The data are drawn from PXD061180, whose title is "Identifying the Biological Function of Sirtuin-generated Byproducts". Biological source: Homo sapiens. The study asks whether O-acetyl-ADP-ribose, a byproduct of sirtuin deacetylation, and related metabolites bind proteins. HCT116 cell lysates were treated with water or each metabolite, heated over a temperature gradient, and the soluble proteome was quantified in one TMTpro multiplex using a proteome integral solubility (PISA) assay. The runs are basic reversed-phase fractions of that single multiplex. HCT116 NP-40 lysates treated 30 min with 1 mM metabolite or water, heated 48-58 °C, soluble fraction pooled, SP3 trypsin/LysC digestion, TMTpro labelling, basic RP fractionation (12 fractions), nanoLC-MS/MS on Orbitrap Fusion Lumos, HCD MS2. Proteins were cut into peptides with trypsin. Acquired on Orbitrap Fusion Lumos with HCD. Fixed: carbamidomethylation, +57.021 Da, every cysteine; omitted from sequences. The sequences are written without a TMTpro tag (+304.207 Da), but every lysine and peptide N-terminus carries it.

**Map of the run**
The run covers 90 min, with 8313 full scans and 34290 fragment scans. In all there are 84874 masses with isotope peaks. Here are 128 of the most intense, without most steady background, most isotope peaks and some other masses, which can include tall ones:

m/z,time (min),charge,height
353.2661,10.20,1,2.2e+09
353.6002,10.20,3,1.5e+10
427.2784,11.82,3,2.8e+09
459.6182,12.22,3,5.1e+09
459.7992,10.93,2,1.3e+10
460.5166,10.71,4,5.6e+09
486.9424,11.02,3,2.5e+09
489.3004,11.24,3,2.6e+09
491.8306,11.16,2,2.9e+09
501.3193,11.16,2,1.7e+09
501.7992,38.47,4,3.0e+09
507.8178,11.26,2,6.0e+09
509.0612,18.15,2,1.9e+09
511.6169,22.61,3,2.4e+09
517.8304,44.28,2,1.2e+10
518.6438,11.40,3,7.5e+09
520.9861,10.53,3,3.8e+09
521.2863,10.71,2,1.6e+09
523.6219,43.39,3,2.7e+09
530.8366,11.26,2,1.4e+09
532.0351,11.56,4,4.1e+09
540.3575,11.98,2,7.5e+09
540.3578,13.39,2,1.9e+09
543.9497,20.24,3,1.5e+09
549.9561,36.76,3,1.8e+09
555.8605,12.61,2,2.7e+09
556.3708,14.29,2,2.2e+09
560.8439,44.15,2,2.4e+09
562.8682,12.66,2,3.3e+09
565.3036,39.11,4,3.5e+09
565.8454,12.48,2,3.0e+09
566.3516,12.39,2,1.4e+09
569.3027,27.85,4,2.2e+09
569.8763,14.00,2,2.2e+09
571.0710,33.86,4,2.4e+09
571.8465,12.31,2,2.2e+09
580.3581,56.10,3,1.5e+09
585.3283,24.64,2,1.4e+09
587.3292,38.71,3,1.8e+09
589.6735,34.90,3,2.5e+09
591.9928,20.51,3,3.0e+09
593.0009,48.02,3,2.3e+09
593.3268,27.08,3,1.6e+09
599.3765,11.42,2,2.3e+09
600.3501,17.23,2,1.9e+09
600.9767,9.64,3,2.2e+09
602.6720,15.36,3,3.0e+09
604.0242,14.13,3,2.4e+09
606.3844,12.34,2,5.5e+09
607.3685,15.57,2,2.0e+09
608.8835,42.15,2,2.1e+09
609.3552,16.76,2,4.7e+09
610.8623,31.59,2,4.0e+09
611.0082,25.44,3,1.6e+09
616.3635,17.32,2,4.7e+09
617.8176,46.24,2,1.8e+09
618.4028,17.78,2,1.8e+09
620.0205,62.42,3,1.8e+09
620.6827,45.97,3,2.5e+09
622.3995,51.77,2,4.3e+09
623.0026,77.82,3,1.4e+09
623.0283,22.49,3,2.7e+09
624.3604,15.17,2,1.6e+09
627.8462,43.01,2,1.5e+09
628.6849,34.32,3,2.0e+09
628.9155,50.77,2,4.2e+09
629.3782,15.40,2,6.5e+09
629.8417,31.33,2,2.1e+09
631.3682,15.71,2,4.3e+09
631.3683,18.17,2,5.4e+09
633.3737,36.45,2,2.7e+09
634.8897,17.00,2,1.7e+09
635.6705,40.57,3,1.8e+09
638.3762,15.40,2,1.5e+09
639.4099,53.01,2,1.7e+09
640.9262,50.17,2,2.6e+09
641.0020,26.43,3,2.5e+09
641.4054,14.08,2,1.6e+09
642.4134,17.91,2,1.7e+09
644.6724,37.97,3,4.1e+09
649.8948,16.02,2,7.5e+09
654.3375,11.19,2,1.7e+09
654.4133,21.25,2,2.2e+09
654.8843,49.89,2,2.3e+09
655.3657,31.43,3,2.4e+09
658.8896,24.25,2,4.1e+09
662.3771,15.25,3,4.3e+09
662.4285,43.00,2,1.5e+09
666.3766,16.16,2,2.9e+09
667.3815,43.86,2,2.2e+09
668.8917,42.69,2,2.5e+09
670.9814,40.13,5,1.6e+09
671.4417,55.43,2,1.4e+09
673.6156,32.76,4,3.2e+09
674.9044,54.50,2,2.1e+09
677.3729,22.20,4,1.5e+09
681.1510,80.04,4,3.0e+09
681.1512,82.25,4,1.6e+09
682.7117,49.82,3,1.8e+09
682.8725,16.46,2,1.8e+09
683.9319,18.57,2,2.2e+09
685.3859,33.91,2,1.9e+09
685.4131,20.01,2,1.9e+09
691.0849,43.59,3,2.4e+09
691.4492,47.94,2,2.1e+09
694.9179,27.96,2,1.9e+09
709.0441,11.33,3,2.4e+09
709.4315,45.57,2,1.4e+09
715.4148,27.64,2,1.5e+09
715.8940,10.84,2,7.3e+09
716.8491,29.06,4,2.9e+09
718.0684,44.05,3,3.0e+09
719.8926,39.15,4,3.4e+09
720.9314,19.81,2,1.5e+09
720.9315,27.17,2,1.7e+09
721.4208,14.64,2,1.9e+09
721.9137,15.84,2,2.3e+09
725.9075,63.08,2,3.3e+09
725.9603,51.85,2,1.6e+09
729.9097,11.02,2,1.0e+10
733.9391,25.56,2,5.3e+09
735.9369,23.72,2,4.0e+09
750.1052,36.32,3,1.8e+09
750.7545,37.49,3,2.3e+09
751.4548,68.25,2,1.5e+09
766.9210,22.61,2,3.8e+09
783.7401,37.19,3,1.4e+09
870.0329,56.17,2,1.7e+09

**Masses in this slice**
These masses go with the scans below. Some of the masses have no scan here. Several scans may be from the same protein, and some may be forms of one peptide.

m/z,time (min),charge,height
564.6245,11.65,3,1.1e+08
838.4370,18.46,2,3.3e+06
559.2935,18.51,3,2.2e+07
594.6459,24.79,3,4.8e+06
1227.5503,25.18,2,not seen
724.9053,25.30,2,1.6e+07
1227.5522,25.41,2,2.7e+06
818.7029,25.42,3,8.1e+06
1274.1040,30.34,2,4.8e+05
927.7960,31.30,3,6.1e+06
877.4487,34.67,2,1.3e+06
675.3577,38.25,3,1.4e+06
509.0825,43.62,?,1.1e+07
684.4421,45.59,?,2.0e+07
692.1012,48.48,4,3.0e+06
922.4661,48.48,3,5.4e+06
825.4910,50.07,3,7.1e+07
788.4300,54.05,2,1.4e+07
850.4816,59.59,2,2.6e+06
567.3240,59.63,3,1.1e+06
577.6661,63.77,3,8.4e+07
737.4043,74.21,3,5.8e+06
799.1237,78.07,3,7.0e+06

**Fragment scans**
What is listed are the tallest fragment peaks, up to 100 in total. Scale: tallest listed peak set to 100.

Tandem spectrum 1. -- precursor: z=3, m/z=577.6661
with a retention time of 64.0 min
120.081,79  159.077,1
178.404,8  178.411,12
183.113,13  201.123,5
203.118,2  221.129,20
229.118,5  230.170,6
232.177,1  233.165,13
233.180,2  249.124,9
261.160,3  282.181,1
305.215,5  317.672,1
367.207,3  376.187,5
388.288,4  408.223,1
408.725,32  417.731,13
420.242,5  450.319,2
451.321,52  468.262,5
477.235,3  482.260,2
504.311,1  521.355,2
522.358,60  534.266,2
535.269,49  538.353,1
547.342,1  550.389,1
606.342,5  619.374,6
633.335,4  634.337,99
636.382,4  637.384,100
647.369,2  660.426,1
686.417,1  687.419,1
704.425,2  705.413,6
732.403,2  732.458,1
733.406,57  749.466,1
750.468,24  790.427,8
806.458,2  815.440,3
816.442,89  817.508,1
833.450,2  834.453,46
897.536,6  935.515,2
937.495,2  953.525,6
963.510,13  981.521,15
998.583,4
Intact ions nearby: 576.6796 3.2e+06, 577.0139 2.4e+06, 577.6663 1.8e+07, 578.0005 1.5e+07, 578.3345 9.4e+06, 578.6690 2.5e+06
What each peak is: 451.321: y1 +K; 522.358: y2 +A; 637.384: y3 +D; 750.468: y4 +I; 897.536: y5 +F; 998.583: y6 +T; 420.242: b1 +D; 535.269: b2 +D; 634.337: b3 +V; 733.406: b4 +V; 834.453: b5 +T; 981.521: b6 +F; 619.374: y3-H2O; 732.458: y4-H2O; 647.369: y9-H2O^2+; 816.442: b5-H2O; 963.510: b6-H2O; 606.342: a3; 705.413: a4; 806.458: a5; 953.525: a6; 183.113: int VT-H2O; 201.123: int VT; 221.129: int TF-CO; 229.118: int ID; 233.165: int FI-CO; 249.124: int TF; 261.160: int FI; 376.187: int FID; 477.235: int TFID; 120.081: F immonium; 305.215: whole tag
Candidate: DDVVTFIDAK
How sure: near certain
Lower-ranked matches: none
Protein: THO complex subunit 3 (THOC3, Q96J01)

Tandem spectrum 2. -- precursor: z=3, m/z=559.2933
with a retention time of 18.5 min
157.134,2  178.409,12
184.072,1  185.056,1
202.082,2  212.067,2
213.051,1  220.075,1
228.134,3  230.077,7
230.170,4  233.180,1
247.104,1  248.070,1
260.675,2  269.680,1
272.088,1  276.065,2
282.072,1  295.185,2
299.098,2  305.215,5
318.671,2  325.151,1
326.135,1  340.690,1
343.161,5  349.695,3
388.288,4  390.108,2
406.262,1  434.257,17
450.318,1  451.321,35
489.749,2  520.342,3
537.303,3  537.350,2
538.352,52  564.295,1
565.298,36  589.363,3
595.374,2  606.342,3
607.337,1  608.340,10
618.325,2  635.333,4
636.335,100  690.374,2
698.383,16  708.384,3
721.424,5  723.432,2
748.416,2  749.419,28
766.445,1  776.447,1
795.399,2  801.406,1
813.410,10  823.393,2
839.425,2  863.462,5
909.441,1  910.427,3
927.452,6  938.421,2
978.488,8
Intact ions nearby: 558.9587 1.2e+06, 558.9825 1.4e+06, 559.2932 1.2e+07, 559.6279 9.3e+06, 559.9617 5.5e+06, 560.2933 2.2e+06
What each peak is: 451.321: y1 +K; 538.352: y2 +S; 269.680: y2^2+; 698.383: y3 +C; 349.695: y3^2+; 813.410: y4 +D; 927.452: y5 +N; 434.257: b1 +E; 565.298: b2 +M; 636.335: b3 +A; 749.419: b4 +I; 863.462: b5 +N; 978.488: b6 +D; 520.342: y2-H2O; 260.675: y2-H2O^2+; 340.690: y3-H2O^2+; 795.399: y4-H2O; 909.441: y5-H2O; 910.427: y5-NH3; 618.325: b3-H2O; 406.262: a1; 537.303: a2; 608.340: a3; 721.424: a4; 202.082: int ND-CO; 220.075: int CS-CO; 228.134: int IN; 230.077: int ND; 248.070: int CS; 276.065: int DC; 343.161: int IND; 390.108: int NDC; 305.215: whole tag
Candidate: EMAINDCSK
How sure: near certain
Lower-ranked matches: none
Protein: Tetratricopeptide repeat protein 1 (TTC1, Q99614)

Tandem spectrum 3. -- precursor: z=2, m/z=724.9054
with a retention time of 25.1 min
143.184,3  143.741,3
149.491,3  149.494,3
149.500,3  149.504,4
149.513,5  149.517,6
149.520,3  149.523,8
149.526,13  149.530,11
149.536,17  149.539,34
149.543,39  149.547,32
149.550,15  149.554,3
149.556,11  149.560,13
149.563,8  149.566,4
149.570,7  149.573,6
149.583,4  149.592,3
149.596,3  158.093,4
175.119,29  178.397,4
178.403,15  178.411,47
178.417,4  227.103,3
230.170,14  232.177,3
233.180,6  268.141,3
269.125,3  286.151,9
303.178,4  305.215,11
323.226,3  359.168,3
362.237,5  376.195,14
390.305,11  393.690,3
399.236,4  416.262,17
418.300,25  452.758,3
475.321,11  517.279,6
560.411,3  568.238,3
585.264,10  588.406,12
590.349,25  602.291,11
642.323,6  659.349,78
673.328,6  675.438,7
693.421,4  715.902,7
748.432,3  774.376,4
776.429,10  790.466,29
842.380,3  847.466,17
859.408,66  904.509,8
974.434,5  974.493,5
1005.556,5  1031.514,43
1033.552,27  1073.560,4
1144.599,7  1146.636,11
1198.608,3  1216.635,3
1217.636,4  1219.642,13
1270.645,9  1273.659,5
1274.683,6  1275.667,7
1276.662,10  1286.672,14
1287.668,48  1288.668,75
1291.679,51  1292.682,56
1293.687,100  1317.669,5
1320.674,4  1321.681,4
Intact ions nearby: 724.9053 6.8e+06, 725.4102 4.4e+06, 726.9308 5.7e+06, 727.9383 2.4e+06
What each peak is: 175.119: y1 +R; 303.178: y2 +Q; 416.262: y3 +I; 659.349: y5 +NE; 774.376: y6 +D; 974.493: y8 +LS; 1031.514: y9 +G; 418.300: b1 +L; 475.321: b2 +G; 588.406: b3 +L; 675.438: b4 +S; 790.466: b5 +D; 904.509: b6 +N; 1033.552: b7 +E; 1146.636: b8 +I; 1274.683: b9 +Q; 158.093: y1-NH3; 286.151: y2-NH3; 399.236: y3-NH3; 642.323: y5-NH3; 390.305: a1; 560.411: a3; 1005.556: a7; 715.902: prec-H2O^2+; 305.215: whole tag
Candidate: LGLSDNEIQR
How sure: near certain
Lower-ranked matches: none
Protein: Isoform 1 of Protein scribble homolog (SCRIB, Q14160-1) (or a close relative)

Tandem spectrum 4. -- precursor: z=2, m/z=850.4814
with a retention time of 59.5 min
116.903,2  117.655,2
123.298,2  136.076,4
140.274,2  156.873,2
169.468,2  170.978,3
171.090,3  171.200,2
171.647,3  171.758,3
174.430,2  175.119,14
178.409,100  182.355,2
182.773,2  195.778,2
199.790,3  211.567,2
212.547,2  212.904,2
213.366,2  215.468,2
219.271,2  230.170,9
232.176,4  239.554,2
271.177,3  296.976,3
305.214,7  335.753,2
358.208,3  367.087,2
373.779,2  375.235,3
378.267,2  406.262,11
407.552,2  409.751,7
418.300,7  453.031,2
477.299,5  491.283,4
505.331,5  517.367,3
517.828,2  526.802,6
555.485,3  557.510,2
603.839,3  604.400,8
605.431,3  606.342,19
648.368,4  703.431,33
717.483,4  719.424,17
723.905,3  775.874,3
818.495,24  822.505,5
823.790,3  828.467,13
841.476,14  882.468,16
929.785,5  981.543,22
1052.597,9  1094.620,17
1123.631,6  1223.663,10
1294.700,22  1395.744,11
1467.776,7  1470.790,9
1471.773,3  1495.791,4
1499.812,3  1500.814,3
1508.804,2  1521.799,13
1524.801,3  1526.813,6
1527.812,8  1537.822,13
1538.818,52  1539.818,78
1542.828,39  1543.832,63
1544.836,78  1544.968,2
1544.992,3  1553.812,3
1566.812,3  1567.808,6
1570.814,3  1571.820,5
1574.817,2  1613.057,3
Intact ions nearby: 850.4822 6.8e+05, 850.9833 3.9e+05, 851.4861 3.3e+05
What each peak is: 175.119: y1 +R; 375.235: y3 +SL; 648.368: y6 +ATT; 882.468: y8 +YA; 1094.620: y10 +IV; 1223.663: y11 +E; 1294.700: y12 +A; 406.262: b1 +T; 477.299: b2 +A; 606.342: b3 +E; 719.424: b4 +I; 818.495: b5 +V; 1052.597: b7 +YA; 1123.631: b8 +A; 271.177: y2-NH3; 358.208: y3-NH3; 378.267: a1; 841.476: prec-H2O^2+; 136.076: Y immonium; 305.214: whole tag
Candidate: TAEIVYAATTSLR
How sure: near certain
Lower-ranked matches: none
Protein: Dual E2 ubiquitin-conjugating enzyme/E3 ubiquitin-protein ligase BIRC6 (BIRC6, Q9NR09)

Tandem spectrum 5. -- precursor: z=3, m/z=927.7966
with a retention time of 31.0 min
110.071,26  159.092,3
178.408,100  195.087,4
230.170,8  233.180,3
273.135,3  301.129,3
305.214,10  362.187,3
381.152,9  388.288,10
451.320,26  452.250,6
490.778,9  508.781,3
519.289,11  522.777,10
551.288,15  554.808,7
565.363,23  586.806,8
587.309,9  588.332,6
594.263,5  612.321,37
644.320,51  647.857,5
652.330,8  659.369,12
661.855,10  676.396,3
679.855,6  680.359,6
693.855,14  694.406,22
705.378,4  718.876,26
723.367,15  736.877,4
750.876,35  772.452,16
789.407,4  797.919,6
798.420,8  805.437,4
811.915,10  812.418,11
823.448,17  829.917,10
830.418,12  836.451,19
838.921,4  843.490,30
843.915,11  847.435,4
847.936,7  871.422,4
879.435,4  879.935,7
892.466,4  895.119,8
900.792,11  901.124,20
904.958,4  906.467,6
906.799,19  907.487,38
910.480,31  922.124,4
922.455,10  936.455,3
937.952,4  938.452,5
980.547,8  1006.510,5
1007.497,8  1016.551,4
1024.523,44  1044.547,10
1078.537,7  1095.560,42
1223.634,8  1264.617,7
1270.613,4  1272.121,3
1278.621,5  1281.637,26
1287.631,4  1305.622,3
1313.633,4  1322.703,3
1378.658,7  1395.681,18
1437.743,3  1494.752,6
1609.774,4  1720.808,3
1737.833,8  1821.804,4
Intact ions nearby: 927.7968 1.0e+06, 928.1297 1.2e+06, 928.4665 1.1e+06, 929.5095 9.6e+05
What each peak is: 451.320: y1 +K; 565.363: y2 +N; 694.406: y3 +E; 823.448: y4 +E; 910.480: y5 +S; 1024.523: y6 +N; 1095.560: y7 +A; 1281.637: y8 +W; 1395.681: y9 +N; 1494.752: y10 +V; 1609.774: y11 +D; 1737.833: y13 +GA; 937.952: y14^2+ +H; 452.250: b1 +M[+15.9949]; 652.330: b3 +AE; 723.367: b4 +A; 836.451: b5 +L; 907.487: b6 +A; 1044.547: b7 +H; 522.777: b7^2+; 551.288: b8^2+ +G; 586.806: b9^2+ +A; 1287.631: b10 +D; 644.320: b10^2+; 693.855: b11^2+ +V; 750.876: b12^2+ +N; 843.915: b13^2+ +W; 879.435: b14^2+ +A; 936.455: b15^2+ +N; 676.396: y3-H2O; 805.437: y4-H2O; 892.466: y5-H2O; 1006.510: y6-H2O; 1007.497: y6-NH3; 1078.537: y7-NH3; 1264.617: y8-NH3; 1378.658: y9-NH3; 1720.808: y13-NH3; 588.332: b3-CH4SO; 659.369: b4-CH4SO; 772.452: b5-CH4SO; 843.490: b6-CH4SO; 980.547: b7-CH4SO; 1223.634: b10-CH4SO; 1322.703: b11-CH4SO; 1016.551: a7; 906.467: prec-CH4SO^3+; 922.124: prec-NH3^3+; 195.087: int HG; 273.135: int NW-CO; 301.129: int NW; 381.152: int HGAD; 110.071: H immonium; 159.092: W immonium; 305.214: whole tag; 587.309: b9^2+ isotope; 879.935: b14^2+ isotope; 906.799: prec-CH4SO^3+ isotope; 922.455: prec-NH3^3+ isotope; 938.452: y14^2+ isotope
Candidate: M[+15.9949]AEALAHGADVNWANSEENK
How sure: near certain
Lower-ranked matches: none
Protein: Arf-GAP with coiled-coil, ANK repeat and PH domain-containing protein 2 (ACAP2, Q15057)

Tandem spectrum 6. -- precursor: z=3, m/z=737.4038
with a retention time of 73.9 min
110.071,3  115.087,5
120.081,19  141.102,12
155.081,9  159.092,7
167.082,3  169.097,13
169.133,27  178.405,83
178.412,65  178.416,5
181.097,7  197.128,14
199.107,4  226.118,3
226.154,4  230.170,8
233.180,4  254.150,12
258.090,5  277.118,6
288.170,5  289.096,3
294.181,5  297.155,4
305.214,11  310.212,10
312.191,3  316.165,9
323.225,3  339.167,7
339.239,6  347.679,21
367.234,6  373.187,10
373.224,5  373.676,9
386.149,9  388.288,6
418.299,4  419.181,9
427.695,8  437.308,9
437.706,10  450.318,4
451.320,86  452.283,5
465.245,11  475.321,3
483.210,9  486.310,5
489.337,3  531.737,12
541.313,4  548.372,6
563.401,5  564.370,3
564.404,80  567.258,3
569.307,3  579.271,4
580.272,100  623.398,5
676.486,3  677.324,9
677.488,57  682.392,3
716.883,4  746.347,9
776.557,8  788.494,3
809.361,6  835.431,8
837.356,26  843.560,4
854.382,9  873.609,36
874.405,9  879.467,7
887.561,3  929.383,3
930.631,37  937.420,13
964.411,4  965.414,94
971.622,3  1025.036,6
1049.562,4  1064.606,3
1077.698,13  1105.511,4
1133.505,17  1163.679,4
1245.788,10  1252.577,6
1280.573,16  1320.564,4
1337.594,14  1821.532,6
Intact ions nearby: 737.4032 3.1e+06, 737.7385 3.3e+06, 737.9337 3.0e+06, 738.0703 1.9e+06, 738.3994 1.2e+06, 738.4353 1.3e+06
What each peak is: 451.320: y1 +K; 564.404: y2 +L; 677.488: y3 +L; 776.557: y4 +V; 873.609: y5 +P; 437.308: y5^2+; 930.631: y6 +G; 1077.698: y7 +F; 1245.788: y9 +PA; 623.398: y9^2+; 465.245: b1 +C; 580.272: b2 +D; 677.324: b3 +P; 837.356: b4 +C; 965.414: b5 +Q; 1133.505: b7 +PA; 1280.573: b8 +F; 1337.594: b9 +G; 1320.564: b9-NH3; 809.361: a4; 937.420: a5; 1105.511: a7; 1252.577: a8; 141.102: int PA-CO; 155.081: int GP; 169.097: int PA; 169.133: int PV-CO; 197.128: int PV; 226.118: int QP; 254.150: int GPV; 258.090: int PC; 289.096: int CQ; 297.155: int QPA; 310.212: int PVL; 316.165: int PAF; 367.234: int GPVL; 373.187: int PAFG; 386.149: int PCQ; 569.307: int PAFGPV; 120.081: F immonium; 305.214: whole tag
Candidate: CDPCQPAFGPVLLK
How sure: near certain
Lower-ranked matches: none
Protein: Dual E2 ubiquitin-conjugating enzyme/E3 ubiquitin-protein ligase BIRC6 (BIRC6, Q9NR09)

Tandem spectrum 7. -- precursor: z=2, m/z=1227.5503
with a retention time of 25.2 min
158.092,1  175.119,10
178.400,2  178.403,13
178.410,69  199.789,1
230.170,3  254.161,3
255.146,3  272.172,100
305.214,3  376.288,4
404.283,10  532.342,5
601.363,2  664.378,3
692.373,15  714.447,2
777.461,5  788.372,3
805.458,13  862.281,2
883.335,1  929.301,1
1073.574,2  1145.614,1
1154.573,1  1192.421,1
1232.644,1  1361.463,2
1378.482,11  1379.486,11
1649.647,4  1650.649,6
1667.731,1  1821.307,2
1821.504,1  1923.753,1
What each peak is: 175.119: y1 +R; 272.172: y2 +P; 788.372: y7; 1649.647: y15; 404.283: b1 +V; 532.342: b2 +Q; 692.373: b3 +C; 805.458: b4 +I; 1073.574: b7 +PGN; 158.092: y1-NH3; 254.161: y2-H2O; 255.146: y2-NH3; 376.288: a1; 664.378: a3; 777.461: a4; 305.214: whole tag; 1650.649: y15 isotope
Candidate: VQCIPGNASCCDCGLADPR
How sure: very likely
Lower-ranked matches: none
Protein: Arf-GAP with coiled-coil, ANK repeat and PH domain-containing protein 2 (ACAP2, Q15057)

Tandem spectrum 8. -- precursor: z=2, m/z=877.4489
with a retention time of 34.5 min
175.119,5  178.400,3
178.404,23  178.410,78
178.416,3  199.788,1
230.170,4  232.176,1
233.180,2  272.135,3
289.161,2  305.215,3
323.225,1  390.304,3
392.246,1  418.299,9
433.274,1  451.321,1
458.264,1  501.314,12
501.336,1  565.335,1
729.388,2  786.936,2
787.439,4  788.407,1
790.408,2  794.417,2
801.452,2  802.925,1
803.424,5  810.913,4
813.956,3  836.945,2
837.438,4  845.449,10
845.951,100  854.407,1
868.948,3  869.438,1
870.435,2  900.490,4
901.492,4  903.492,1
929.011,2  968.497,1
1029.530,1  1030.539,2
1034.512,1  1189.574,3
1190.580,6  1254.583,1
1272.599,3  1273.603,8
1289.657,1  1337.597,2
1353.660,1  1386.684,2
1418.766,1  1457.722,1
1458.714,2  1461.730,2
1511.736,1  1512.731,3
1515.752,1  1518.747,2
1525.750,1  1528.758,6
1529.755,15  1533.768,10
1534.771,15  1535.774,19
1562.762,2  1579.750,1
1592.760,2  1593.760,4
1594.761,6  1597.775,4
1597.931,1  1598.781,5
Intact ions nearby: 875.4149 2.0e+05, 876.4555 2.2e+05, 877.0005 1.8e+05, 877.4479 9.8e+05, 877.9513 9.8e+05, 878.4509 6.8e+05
What each peak is: 175.119: y1 +R; 289.161: y2 +N; 501.314: y4 +VI; 900.490: y8; 1029.530: y9 +E; 418.299: b1 +L; 565.335: b2 +M[+15.9949]; 854.407: b4 +CE; 272.135: y2-NH3; 1272.599: y11-CH4SO; 501.336: b2-CH4SO; 790.408: b4-CH4SO; 903.492: b5-CH4SO; 1562.762: b11-NH3; 390.304: a1; 845.449: prec-CH4SO^2+; 305.215: whole tag; 901.492: y8 isotope
Candidate: LM[+15.9949]CELGNDVINR
How sure: very likely
Lower-ranked matches: none
Protein: Arf-GAP with coiled-coil, ANK repeat and PH domain-containing protein 2 (ACAP2, Q15057)

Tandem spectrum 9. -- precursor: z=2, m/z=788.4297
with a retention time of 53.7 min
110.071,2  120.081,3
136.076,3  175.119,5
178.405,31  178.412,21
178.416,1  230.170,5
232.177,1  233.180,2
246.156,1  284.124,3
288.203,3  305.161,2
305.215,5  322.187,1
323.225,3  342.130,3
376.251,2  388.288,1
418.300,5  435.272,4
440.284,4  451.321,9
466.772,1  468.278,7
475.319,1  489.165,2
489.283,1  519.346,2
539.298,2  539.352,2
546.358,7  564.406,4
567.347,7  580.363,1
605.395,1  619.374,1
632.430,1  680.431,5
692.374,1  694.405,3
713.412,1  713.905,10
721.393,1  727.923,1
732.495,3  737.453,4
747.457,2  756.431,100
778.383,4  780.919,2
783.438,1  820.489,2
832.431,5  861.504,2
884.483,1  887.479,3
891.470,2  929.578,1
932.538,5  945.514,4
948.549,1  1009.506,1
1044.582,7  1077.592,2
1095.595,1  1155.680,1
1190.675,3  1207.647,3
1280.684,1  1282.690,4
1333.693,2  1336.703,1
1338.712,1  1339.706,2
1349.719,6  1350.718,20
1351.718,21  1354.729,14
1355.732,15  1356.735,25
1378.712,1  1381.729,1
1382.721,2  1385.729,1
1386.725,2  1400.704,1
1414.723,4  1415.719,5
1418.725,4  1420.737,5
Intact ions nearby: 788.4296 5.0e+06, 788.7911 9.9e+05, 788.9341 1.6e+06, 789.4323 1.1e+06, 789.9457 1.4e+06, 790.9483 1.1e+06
What each peak is: 175.119: y1 +R; 322.187: y2 +F; 435.272: y3 +L; 692.374: y5 +QE; 1009.506: y8 +LGM[+15.9949]; 468.278: b1 +Y; 567.347: b2 +V; 680.431: b3 +L; 737.453: b4 +G; 884.483: b5 +M[+15.9949]; 305.161: y2-NH3; 832.431: y7-CH4SO; 945.514: y8-CH4SO; 1044.582: y9-CH4SO; 820.489: b5-CH4SO; 948.549: b6-CH4SO; 1077.592: b7-CH4SO; 1190.675: b8-CH4SO; 440.284: a1; 539.352: a2; 756.431: prec-CH4SO^2+; 120.081: F immonium; 136.076: Y immonium; 305.215: whole tag
Candidate: YVLGM[+15.9949]QELFR
How sure: very likely
Lower-ranked matches: none
Protein: THO complex subunit 3 (THOC3, Q96J01)

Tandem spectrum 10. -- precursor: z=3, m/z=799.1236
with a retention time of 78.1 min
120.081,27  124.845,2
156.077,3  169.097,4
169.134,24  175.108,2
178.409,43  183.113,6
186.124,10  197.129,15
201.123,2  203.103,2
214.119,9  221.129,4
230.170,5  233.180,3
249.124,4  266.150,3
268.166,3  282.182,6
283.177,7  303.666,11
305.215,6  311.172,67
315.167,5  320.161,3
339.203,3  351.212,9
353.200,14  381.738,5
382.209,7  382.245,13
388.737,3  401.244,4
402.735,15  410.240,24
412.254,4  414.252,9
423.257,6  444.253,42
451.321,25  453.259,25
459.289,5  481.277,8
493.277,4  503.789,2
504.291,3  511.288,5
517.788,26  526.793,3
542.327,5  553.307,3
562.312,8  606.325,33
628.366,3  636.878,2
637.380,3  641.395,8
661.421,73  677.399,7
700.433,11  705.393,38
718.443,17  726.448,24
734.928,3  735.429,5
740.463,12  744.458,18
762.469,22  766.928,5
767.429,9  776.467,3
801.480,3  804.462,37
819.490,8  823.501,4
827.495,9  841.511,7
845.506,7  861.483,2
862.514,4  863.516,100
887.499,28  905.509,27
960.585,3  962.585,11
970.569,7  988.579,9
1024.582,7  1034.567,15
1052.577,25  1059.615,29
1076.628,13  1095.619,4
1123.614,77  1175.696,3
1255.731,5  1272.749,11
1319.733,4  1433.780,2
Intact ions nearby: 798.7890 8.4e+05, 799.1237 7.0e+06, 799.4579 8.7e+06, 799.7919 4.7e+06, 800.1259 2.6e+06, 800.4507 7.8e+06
What each peak is: no ion series assigned
Candidate: unassigned

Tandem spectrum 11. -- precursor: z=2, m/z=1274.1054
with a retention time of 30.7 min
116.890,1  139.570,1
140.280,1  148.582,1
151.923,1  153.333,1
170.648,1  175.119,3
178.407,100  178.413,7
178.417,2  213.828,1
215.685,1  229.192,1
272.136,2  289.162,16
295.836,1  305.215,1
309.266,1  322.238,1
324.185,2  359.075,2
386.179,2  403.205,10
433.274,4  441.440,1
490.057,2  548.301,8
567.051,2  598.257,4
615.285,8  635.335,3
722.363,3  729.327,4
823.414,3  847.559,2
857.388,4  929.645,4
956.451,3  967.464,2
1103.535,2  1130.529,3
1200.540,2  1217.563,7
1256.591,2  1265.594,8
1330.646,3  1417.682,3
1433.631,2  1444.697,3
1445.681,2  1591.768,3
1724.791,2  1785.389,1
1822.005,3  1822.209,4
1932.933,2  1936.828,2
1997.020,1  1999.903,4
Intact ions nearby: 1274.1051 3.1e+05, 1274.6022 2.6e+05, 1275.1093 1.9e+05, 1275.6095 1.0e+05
What each peak is: 175.119: y1 +R; 289.162: y2 +N; 403.205: y3 +N; 615.285: y5 +PN[+0.9840]; 729.327: y6 +N; 857.388: y7 +Q; 956.451: y8 +V; 1417.682: y12; 1724.791: y15 +GSY; 1999.903: y18 +SST; 433.274: b1 +Q; 548.301: b2 +D; 635.335: b3 +S; 722.363: b4 +S; 823.414: b5 +T; 967.464: b7 +GS; 1130.529: b8 +Y; 1217.563: b9 +S; 1330.646: b10 +I; 1444.697: b11 +N; 1591.768: b12 +F; 1932.933: b15 +VQN; 272.136: y2-NH3; 386.179: y3-NH3; 598.257: y5-NH3; 1200.540: b9-NH3; 1265.594: prec-NH3^2+; 305.215: whole tag
Candidate: QDSSTGSYSINFVQNPN[+0.9840]NNR
How sure: very likely
Lower-ranked matches: QDSSTGSYSINFVQNPNN[+0.9840]NR [long shot]
Positional isomers that this scan does not fully resolve.
Protein: Tetratricopeptide repeat protein 1 (TTC1, Q99614)

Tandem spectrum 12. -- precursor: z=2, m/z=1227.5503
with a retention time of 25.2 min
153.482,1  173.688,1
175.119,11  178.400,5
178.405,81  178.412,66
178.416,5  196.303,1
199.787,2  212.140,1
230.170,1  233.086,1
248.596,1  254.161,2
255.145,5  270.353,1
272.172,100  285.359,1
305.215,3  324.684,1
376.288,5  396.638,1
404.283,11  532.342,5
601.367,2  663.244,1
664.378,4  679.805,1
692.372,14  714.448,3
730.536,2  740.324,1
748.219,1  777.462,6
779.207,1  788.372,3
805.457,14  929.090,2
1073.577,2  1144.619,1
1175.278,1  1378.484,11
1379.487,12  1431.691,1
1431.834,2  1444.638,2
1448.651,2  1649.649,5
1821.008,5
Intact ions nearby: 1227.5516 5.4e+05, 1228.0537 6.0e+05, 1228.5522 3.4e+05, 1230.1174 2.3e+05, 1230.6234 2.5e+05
Same precursor as scan 7 and at about the same time. The peaks in common include scan 7's b2, b3, b4, b7, y1, y2, y7 and y15.
What each peak is: 175.119: y1 +R; 272.172: y2 +P; 788.372: y7; 1649.649: y15; 404.283: b1 +V; 532.342: b2 +Q; 692.372: b3 +C; 805.457: b4 +I; 1073.577: b7 +PGN; 1144.619: b8 +A; 254.161: y2-H2O; 255.145: y2-NH3; 376.288: a1; 664.378: a3; 777.462: a4; 305.215: whole tag
Candidate: VQCIPGNASCCDCGLADPR
How sure: near certain
Lower-ranked matches: none
Protein: Arf-GAP with coiled-coil, ANK repeat and PH domain-containing protein 2 (ACAP2, Q15057)

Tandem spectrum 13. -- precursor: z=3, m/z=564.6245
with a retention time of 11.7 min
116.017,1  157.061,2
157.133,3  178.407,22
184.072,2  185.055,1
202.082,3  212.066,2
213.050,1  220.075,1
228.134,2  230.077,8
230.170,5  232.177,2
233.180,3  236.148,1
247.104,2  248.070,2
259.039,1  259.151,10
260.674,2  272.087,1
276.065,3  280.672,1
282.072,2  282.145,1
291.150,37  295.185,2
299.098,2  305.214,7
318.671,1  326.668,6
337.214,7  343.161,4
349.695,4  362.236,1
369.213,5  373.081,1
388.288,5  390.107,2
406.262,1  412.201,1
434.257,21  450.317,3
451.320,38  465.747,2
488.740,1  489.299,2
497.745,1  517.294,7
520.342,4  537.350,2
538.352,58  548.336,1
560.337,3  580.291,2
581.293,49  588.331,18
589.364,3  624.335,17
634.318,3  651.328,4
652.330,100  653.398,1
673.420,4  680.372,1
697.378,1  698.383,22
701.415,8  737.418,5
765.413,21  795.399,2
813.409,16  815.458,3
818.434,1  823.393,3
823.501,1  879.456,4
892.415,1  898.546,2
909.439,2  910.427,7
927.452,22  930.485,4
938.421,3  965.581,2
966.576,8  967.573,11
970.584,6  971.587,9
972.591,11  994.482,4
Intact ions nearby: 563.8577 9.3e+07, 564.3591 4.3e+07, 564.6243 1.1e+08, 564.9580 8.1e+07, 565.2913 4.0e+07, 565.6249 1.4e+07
Compared with scan 2, this peptide measures about 15.99 Da heavier. Recurring here: that scan's b1, y1, y2, y3, y3^2+, y4 and y5. Moved by the same mass: that scan's b2 to 581.293, b3 to 652.330, b4 to 765.413, b5 to 879.456, b6 to 994.482.
What each peak is: 451.320: y1 +K; 538.352: y2 +S; 698.383: y3 +C; 349.695: y3^2+; 813.409: y4 +D; 927.452: y5 +N; 434.257: b1 +E; 581.293: b2 +M[+15.9949]; 652.330: b3 +A; 765.413: b4 +I; 879.456: b5 +N; 994.482: b6 +D; 520.342: y2-H2O; 260.674: y2-H2O^2+; 680.372: y3-H2O; 795.399: y4-H2O; 909.439: y5-H2O; 910.427: y5-NH3; 517.294: b2-CH4SO; 588.331: b3-CH4SO; 634.318: b3-H2O; 701.415: b4-CH4SO; 815.458: b5-CH4SO; 930.485: b6-CH4SO; 406.262: a1; 624.335: a3; 737.418: a4; 202.082: int ND-CO; 220.075: int CS-CO; 228.134: int IN; 230.077: int ND; 248.070: int CS; 276.065: int DC; 343.161: int IND; 390.107: int NDC; 305.214: whole tag
Candidate: EM[+15.9949]AINDCSK
How sure: near certain
Lower-ranked matches: none
Protein: Tetratricopeptide repeat protein 1 (TTC1, Q99614)

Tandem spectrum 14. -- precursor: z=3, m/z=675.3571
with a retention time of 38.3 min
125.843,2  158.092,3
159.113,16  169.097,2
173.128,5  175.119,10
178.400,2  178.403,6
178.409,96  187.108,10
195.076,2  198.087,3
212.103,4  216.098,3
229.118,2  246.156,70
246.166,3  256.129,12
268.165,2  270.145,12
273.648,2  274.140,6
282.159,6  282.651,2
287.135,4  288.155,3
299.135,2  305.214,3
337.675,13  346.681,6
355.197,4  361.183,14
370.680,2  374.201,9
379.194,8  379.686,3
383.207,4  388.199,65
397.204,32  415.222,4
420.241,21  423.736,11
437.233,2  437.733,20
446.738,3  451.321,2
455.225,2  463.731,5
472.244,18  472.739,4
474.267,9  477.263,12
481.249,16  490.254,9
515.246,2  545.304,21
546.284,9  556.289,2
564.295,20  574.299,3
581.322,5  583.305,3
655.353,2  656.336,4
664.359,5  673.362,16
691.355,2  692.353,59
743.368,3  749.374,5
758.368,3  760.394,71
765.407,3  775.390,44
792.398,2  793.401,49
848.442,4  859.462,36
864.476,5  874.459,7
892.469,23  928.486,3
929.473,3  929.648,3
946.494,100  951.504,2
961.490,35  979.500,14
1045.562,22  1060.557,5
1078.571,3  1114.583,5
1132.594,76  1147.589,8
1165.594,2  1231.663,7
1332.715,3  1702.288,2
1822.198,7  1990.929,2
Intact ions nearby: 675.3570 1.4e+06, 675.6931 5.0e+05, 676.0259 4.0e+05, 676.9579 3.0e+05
What each peak is: 175.119: y1 +R; 246.156: y2 +A; 361.183: y3 +D; 474.267: y4 +L; 545.304: y5 +A; 673.362: y6 +Q; 760.394: y7 +S; 859.462: y8 +V; 946.494: y9 +S; 1045.562: y10 +V; 1132.594: y11 +S; 1231.663: y12 +V; 1332.715: y13 +T; 420.241: b1 +N[+0.9840]; 477.263: b2 +G; 564.295: b3 +S; 692.353: b4 +Q; 793.401: b5 +T; 892.469: b6 +V; 979.500: b7 +S; 1078.571: b8 +V; 1165.594: b9 +S; 158.092: y1-NH3; 655.353: y6-H2O; 656.336: y6-NH3; 743.368: y7-NH3; 928.486: y9-H2O; 929.473: y9-NH3; 1114.583: y11-H2O; 765.407: y15-H2O^2+; 546.284: b3-H2O; 775.390: b5-H2O; 874.459: b6-H2O; 961.490: b7-H2O; 1060.557: b8-H2O; 1147.589: b9-H2O; 664.359: a4; 864.476: a6; 951.504: a7; 159.113: int VS-CO; 169.097: int VS-H2O; 187.108: int VS; 198.087: int SQ-H2O; 216.098: int SQ; 229.118: int LD; 256.129: int SVS-H2O; 270.145: int TVS-H2O; 274.140: int SVS; 287.135: int SQA; 288.155: int TVS; 305.214: whole tag
Candidate: N[+0.9840]GSQTVSVSVSQALDAR
How sure: near certain
Lower-ranked matches: none
Protein: Dual E2 ubiquitin-conjugating enzyme/E3 ubiquitin-protein ligase BIRC6 (BIRC6, Q9NR09)

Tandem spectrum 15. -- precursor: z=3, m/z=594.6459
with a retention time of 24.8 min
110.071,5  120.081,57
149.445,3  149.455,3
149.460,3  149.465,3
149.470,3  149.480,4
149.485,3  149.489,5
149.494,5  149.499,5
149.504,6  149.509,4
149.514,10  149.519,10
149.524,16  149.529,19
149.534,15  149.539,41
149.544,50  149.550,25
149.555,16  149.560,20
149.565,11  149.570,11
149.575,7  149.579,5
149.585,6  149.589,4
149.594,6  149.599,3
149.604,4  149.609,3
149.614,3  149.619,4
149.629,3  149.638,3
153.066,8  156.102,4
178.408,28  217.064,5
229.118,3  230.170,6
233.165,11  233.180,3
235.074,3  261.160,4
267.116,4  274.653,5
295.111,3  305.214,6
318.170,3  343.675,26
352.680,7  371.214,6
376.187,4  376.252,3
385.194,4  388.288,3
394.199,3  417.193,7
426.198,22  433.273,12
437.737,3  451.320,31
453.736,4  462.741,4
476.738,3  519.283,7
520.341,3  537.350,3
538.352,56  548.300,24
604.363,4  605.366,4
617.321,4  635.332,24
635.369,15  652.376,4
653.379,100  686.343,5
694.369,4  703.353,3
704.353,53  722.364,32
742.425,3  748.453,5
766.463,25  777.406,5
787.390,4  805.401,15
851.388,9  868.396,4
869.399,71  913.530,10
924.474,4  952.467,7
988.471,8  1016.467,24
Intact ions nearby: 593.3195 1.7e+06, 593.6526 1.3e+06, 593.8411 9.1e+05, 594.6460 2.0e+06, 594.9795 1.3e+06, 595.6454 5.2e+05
What each peak is: 451.320: y1 +K; 538.352: y2 +S; 653.379: y3 +D; 766.463: y4 +L; 913.530: y5 +F; 433.273: b1 +Q; 548.300: b2 +D; 635.332: b3 +S; 722.364: b4 +S; 869.399: b5 +M[+15.9949]; 1016.467: b6 +F; 520.341: y2-H2O; 635.369: y3-H2O; 748.453: y4-H2O; 617.321: b3-H2O; 704.353: b4-H2O; 805.401: b5-CH4SO; 851.388: b5-H2O; 952.467: b6-CH4SO; 694.369: a4; 988.471: a6; 217.064: int SM[+15.9949]-H2O; 229.118: int LD; 233.165: int FL-CO; 235.074: int SM[+15.9949]; 261.160: int FL; 267.116: int M[+15.9949]F-CO; 295.111: int M[+15.9949]F; 376.187: int FLD; 120.081: F immonium; 305.214: whole tag
Candidate: QDSSM[+15.9949]FLDSK
How sure: near certain
Lower-ranked matches: none
Protein: Arf-GAP with coiled-coil, ANK repeat and PH domain-containing protein 2 (ACAP2, Q15057)

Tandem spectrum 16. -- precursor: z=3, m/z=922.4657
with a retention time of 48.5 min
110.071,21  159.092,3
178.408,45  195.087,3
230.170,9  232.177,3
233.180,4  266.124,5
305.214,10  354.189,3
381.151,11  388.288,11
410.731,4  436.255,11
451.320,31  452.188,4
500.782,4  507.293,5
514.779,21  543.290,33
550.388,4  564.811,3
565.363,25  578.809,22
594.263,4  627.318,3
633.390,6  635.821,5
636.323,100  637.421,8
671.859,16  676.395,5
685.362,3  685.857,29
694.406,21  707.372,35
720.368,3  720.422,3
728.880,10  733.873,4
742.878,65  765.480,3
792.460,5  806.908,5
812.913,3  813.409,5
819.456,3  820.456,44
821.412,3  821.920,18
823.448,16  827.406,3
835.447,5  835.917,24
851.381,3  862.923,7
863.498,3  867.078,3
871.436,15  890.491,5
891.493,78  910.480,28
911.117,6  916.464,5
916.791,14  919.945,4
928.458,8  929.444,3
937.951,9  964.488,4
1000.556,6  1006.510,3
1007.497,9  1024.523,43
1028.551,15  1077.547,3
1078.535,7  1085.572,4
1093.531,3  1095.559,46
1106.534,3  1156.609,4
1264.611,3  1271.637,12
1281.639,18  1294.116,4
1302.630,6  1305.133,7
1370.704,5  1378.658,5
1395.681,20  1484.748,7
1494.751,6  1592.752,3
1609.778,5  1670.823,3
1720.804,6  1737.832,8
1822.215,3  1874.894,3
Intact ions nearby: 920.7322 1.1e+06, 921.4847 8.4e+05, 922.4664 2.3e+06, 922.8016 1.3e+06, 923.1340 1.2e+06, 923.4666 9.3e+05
Relative to scan 5, this peptide measures about 15.99 Da lighter. The peaks in common include that scan's y6, y7, y8, y9, y10, y11, y13 and y14^2+. Shifted by that mass: that scan's b1 to 436.255, b4 to 707.372, b5 to 820.456, b6 to 891.493, b7 to 1028.551.
What each peak is: 451.320: y1 +K; 565.363: y2 +N; 694.406: y3 +E; 823.448: y4 +E; 910.480: y5 +S; 1024.523: y6 +N; 1095.559: y7 +A; 1281.639: y8 +W; 1395.681: y9 +N; 1494.751: y10 +V; 1609.778: y11 +D; 1737.832: y13 +GA; 1874.894: y14 +H; 937.951: y14^2+; 436.255: b1 +M; 507.293: b2 +A; 707.372: b4 +EA; 820.456: b5 +L; 891.493: b6 +A; 1028.551: b7 +H; 514.779: b7^2+; 1085.572: b8 +G; 543.290: b8^2+; 1156.609: b9 +A; 578.809: b9^2+; 1271.637: b10 +D; 1370.704: b11 +V; 685.857: b11^2+; 1484.748: b12 +N; 742.878: b12^2+; 1670.823: b13 +W; 835.917: b13^2+; 871.436: b14^2+ +A; 928.458: b15^2+ +N; 676.395: y3-H2O; 1006.510: y6-H2O; 1007.497: y6-NH3; 1077.547: y7-H2O; 1078.535: y7-NH3; 1264.611: y8-NH3; 1378.658: y9-NH3; 1592.752: y11-NH3; 1720.804: y13-NH3; 929.444: y14-NH3^2+; 627.318: b10-H2O^2+; 733.873: b12-H2O^2+; 827.406: b13-NH3^2+; 862.923: b14-NH3^2+; 919.945: b15-NH3^2+; 792.460: a5; 863.498: a6; 1000.556: a7; 916.464: prec-H2O^3+; 916.791: prec-NH3^3+; 195.087: int HG; 266.124: int AHG; 381.151: int HGAD; 110.071: H immonium; 159.092: W immonium; 305.214: whole tag
Candidate: MAEALAHGADVNWANSEENK
How sure: near certain
Lower-ranked matches: none
Protein: Arf-GAP with coiled-coil, ANK repeat and PH domain-containing protein 2 (ACAP2, Q15057)

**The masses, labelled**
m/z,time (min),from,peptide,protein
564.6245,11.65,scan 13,EM[+15.9949]AINDCSK,TTC1
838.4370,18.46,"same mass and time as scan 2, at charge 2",EMAINDCSK,TTC1
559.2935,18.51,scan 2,EMAINDCSK,TTC1
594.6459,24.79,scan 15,QDSSM[+15.9949]FLDSK,ACAP2
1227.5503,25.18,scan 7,VQCIPGNASCCDCGLADPR,ACAP2
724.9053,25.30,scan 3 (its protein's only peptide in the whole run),LGLSDNEIQR,SCRIB (or a close relative) (rests on one peptide)
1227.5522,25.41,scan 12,VQCIPGNASCCDCGLADPR,ACAP2
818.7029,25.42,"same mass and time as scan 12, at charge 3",VQCIPGNASCCDCGLADPR,ACAP2
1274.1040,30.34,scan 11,QDSSTGSYSINFVQNPN[+0.9840]NNR (site uncertain),TTC1
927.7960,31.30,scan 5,M[+15.9949]AEALAHGADVNWANSEENK,ACAP2
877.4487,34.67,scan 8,LM[+15.9949]CELGNDVINR,ACAP2
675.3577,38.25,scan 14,N[+0.9840]GSQTVSVSVSQALDAR,BIRC6
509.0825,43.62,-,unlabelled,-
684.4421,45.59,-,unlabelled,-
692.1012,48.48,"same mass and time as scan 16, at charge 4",MAEALAHGADVNWANSEENK,ACAP2
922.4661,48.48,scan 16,MAEALAHGADVNWANSEENK,ACAP2
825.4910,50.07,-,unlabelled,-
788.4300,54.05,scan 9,YVLGM[+15.9949]QELFR,THOC3
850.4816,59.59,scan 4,TAEIVYAATTSLR,BIRC6
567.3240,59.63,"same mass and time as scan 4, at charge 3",TAEIVYAATTSLR,BIRC6
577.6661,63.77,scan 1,DDVVTFIDAK,THOC3
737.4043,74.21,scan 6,CDPCQPAFGPVLLK,BIRC6
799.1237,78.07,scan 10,unlabelled,-

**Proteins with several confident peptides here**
- Scans 1 and 9: 2 peptides of THO complex subunit 3 (THOC3, Q96J01). These scans cover residues 34-43 and 162-171 of its 351 residues.
- Scans 2, 11 and 13: 2 peptides of Tetratricopeptide repeat protein 1 (TTC1, Q99614). These scans cover residues 172-180 and 273-292 of its 292 residues.
- Scans 4, 6 and 14: 3 peptides of Dual E2 ubiquitin-conjugating enzyme/E3 ubiquitin-protein ligase BIRC6 (BIRC6, Q9NR09). These scans cover residues 1417-1430, 2554-2570 and 4484-4496 of its 4857 residues.
- Scans 5, 7, 8, 12, 15 and 16: 4 peptides of Arf-GAP with coiled-coil, ANK repeat and PH domain-containing protein 2 (ACAP2, Q15057). These scans cover residues 405-423, 466-477, 593-602 and 622-641 of its 778 residues.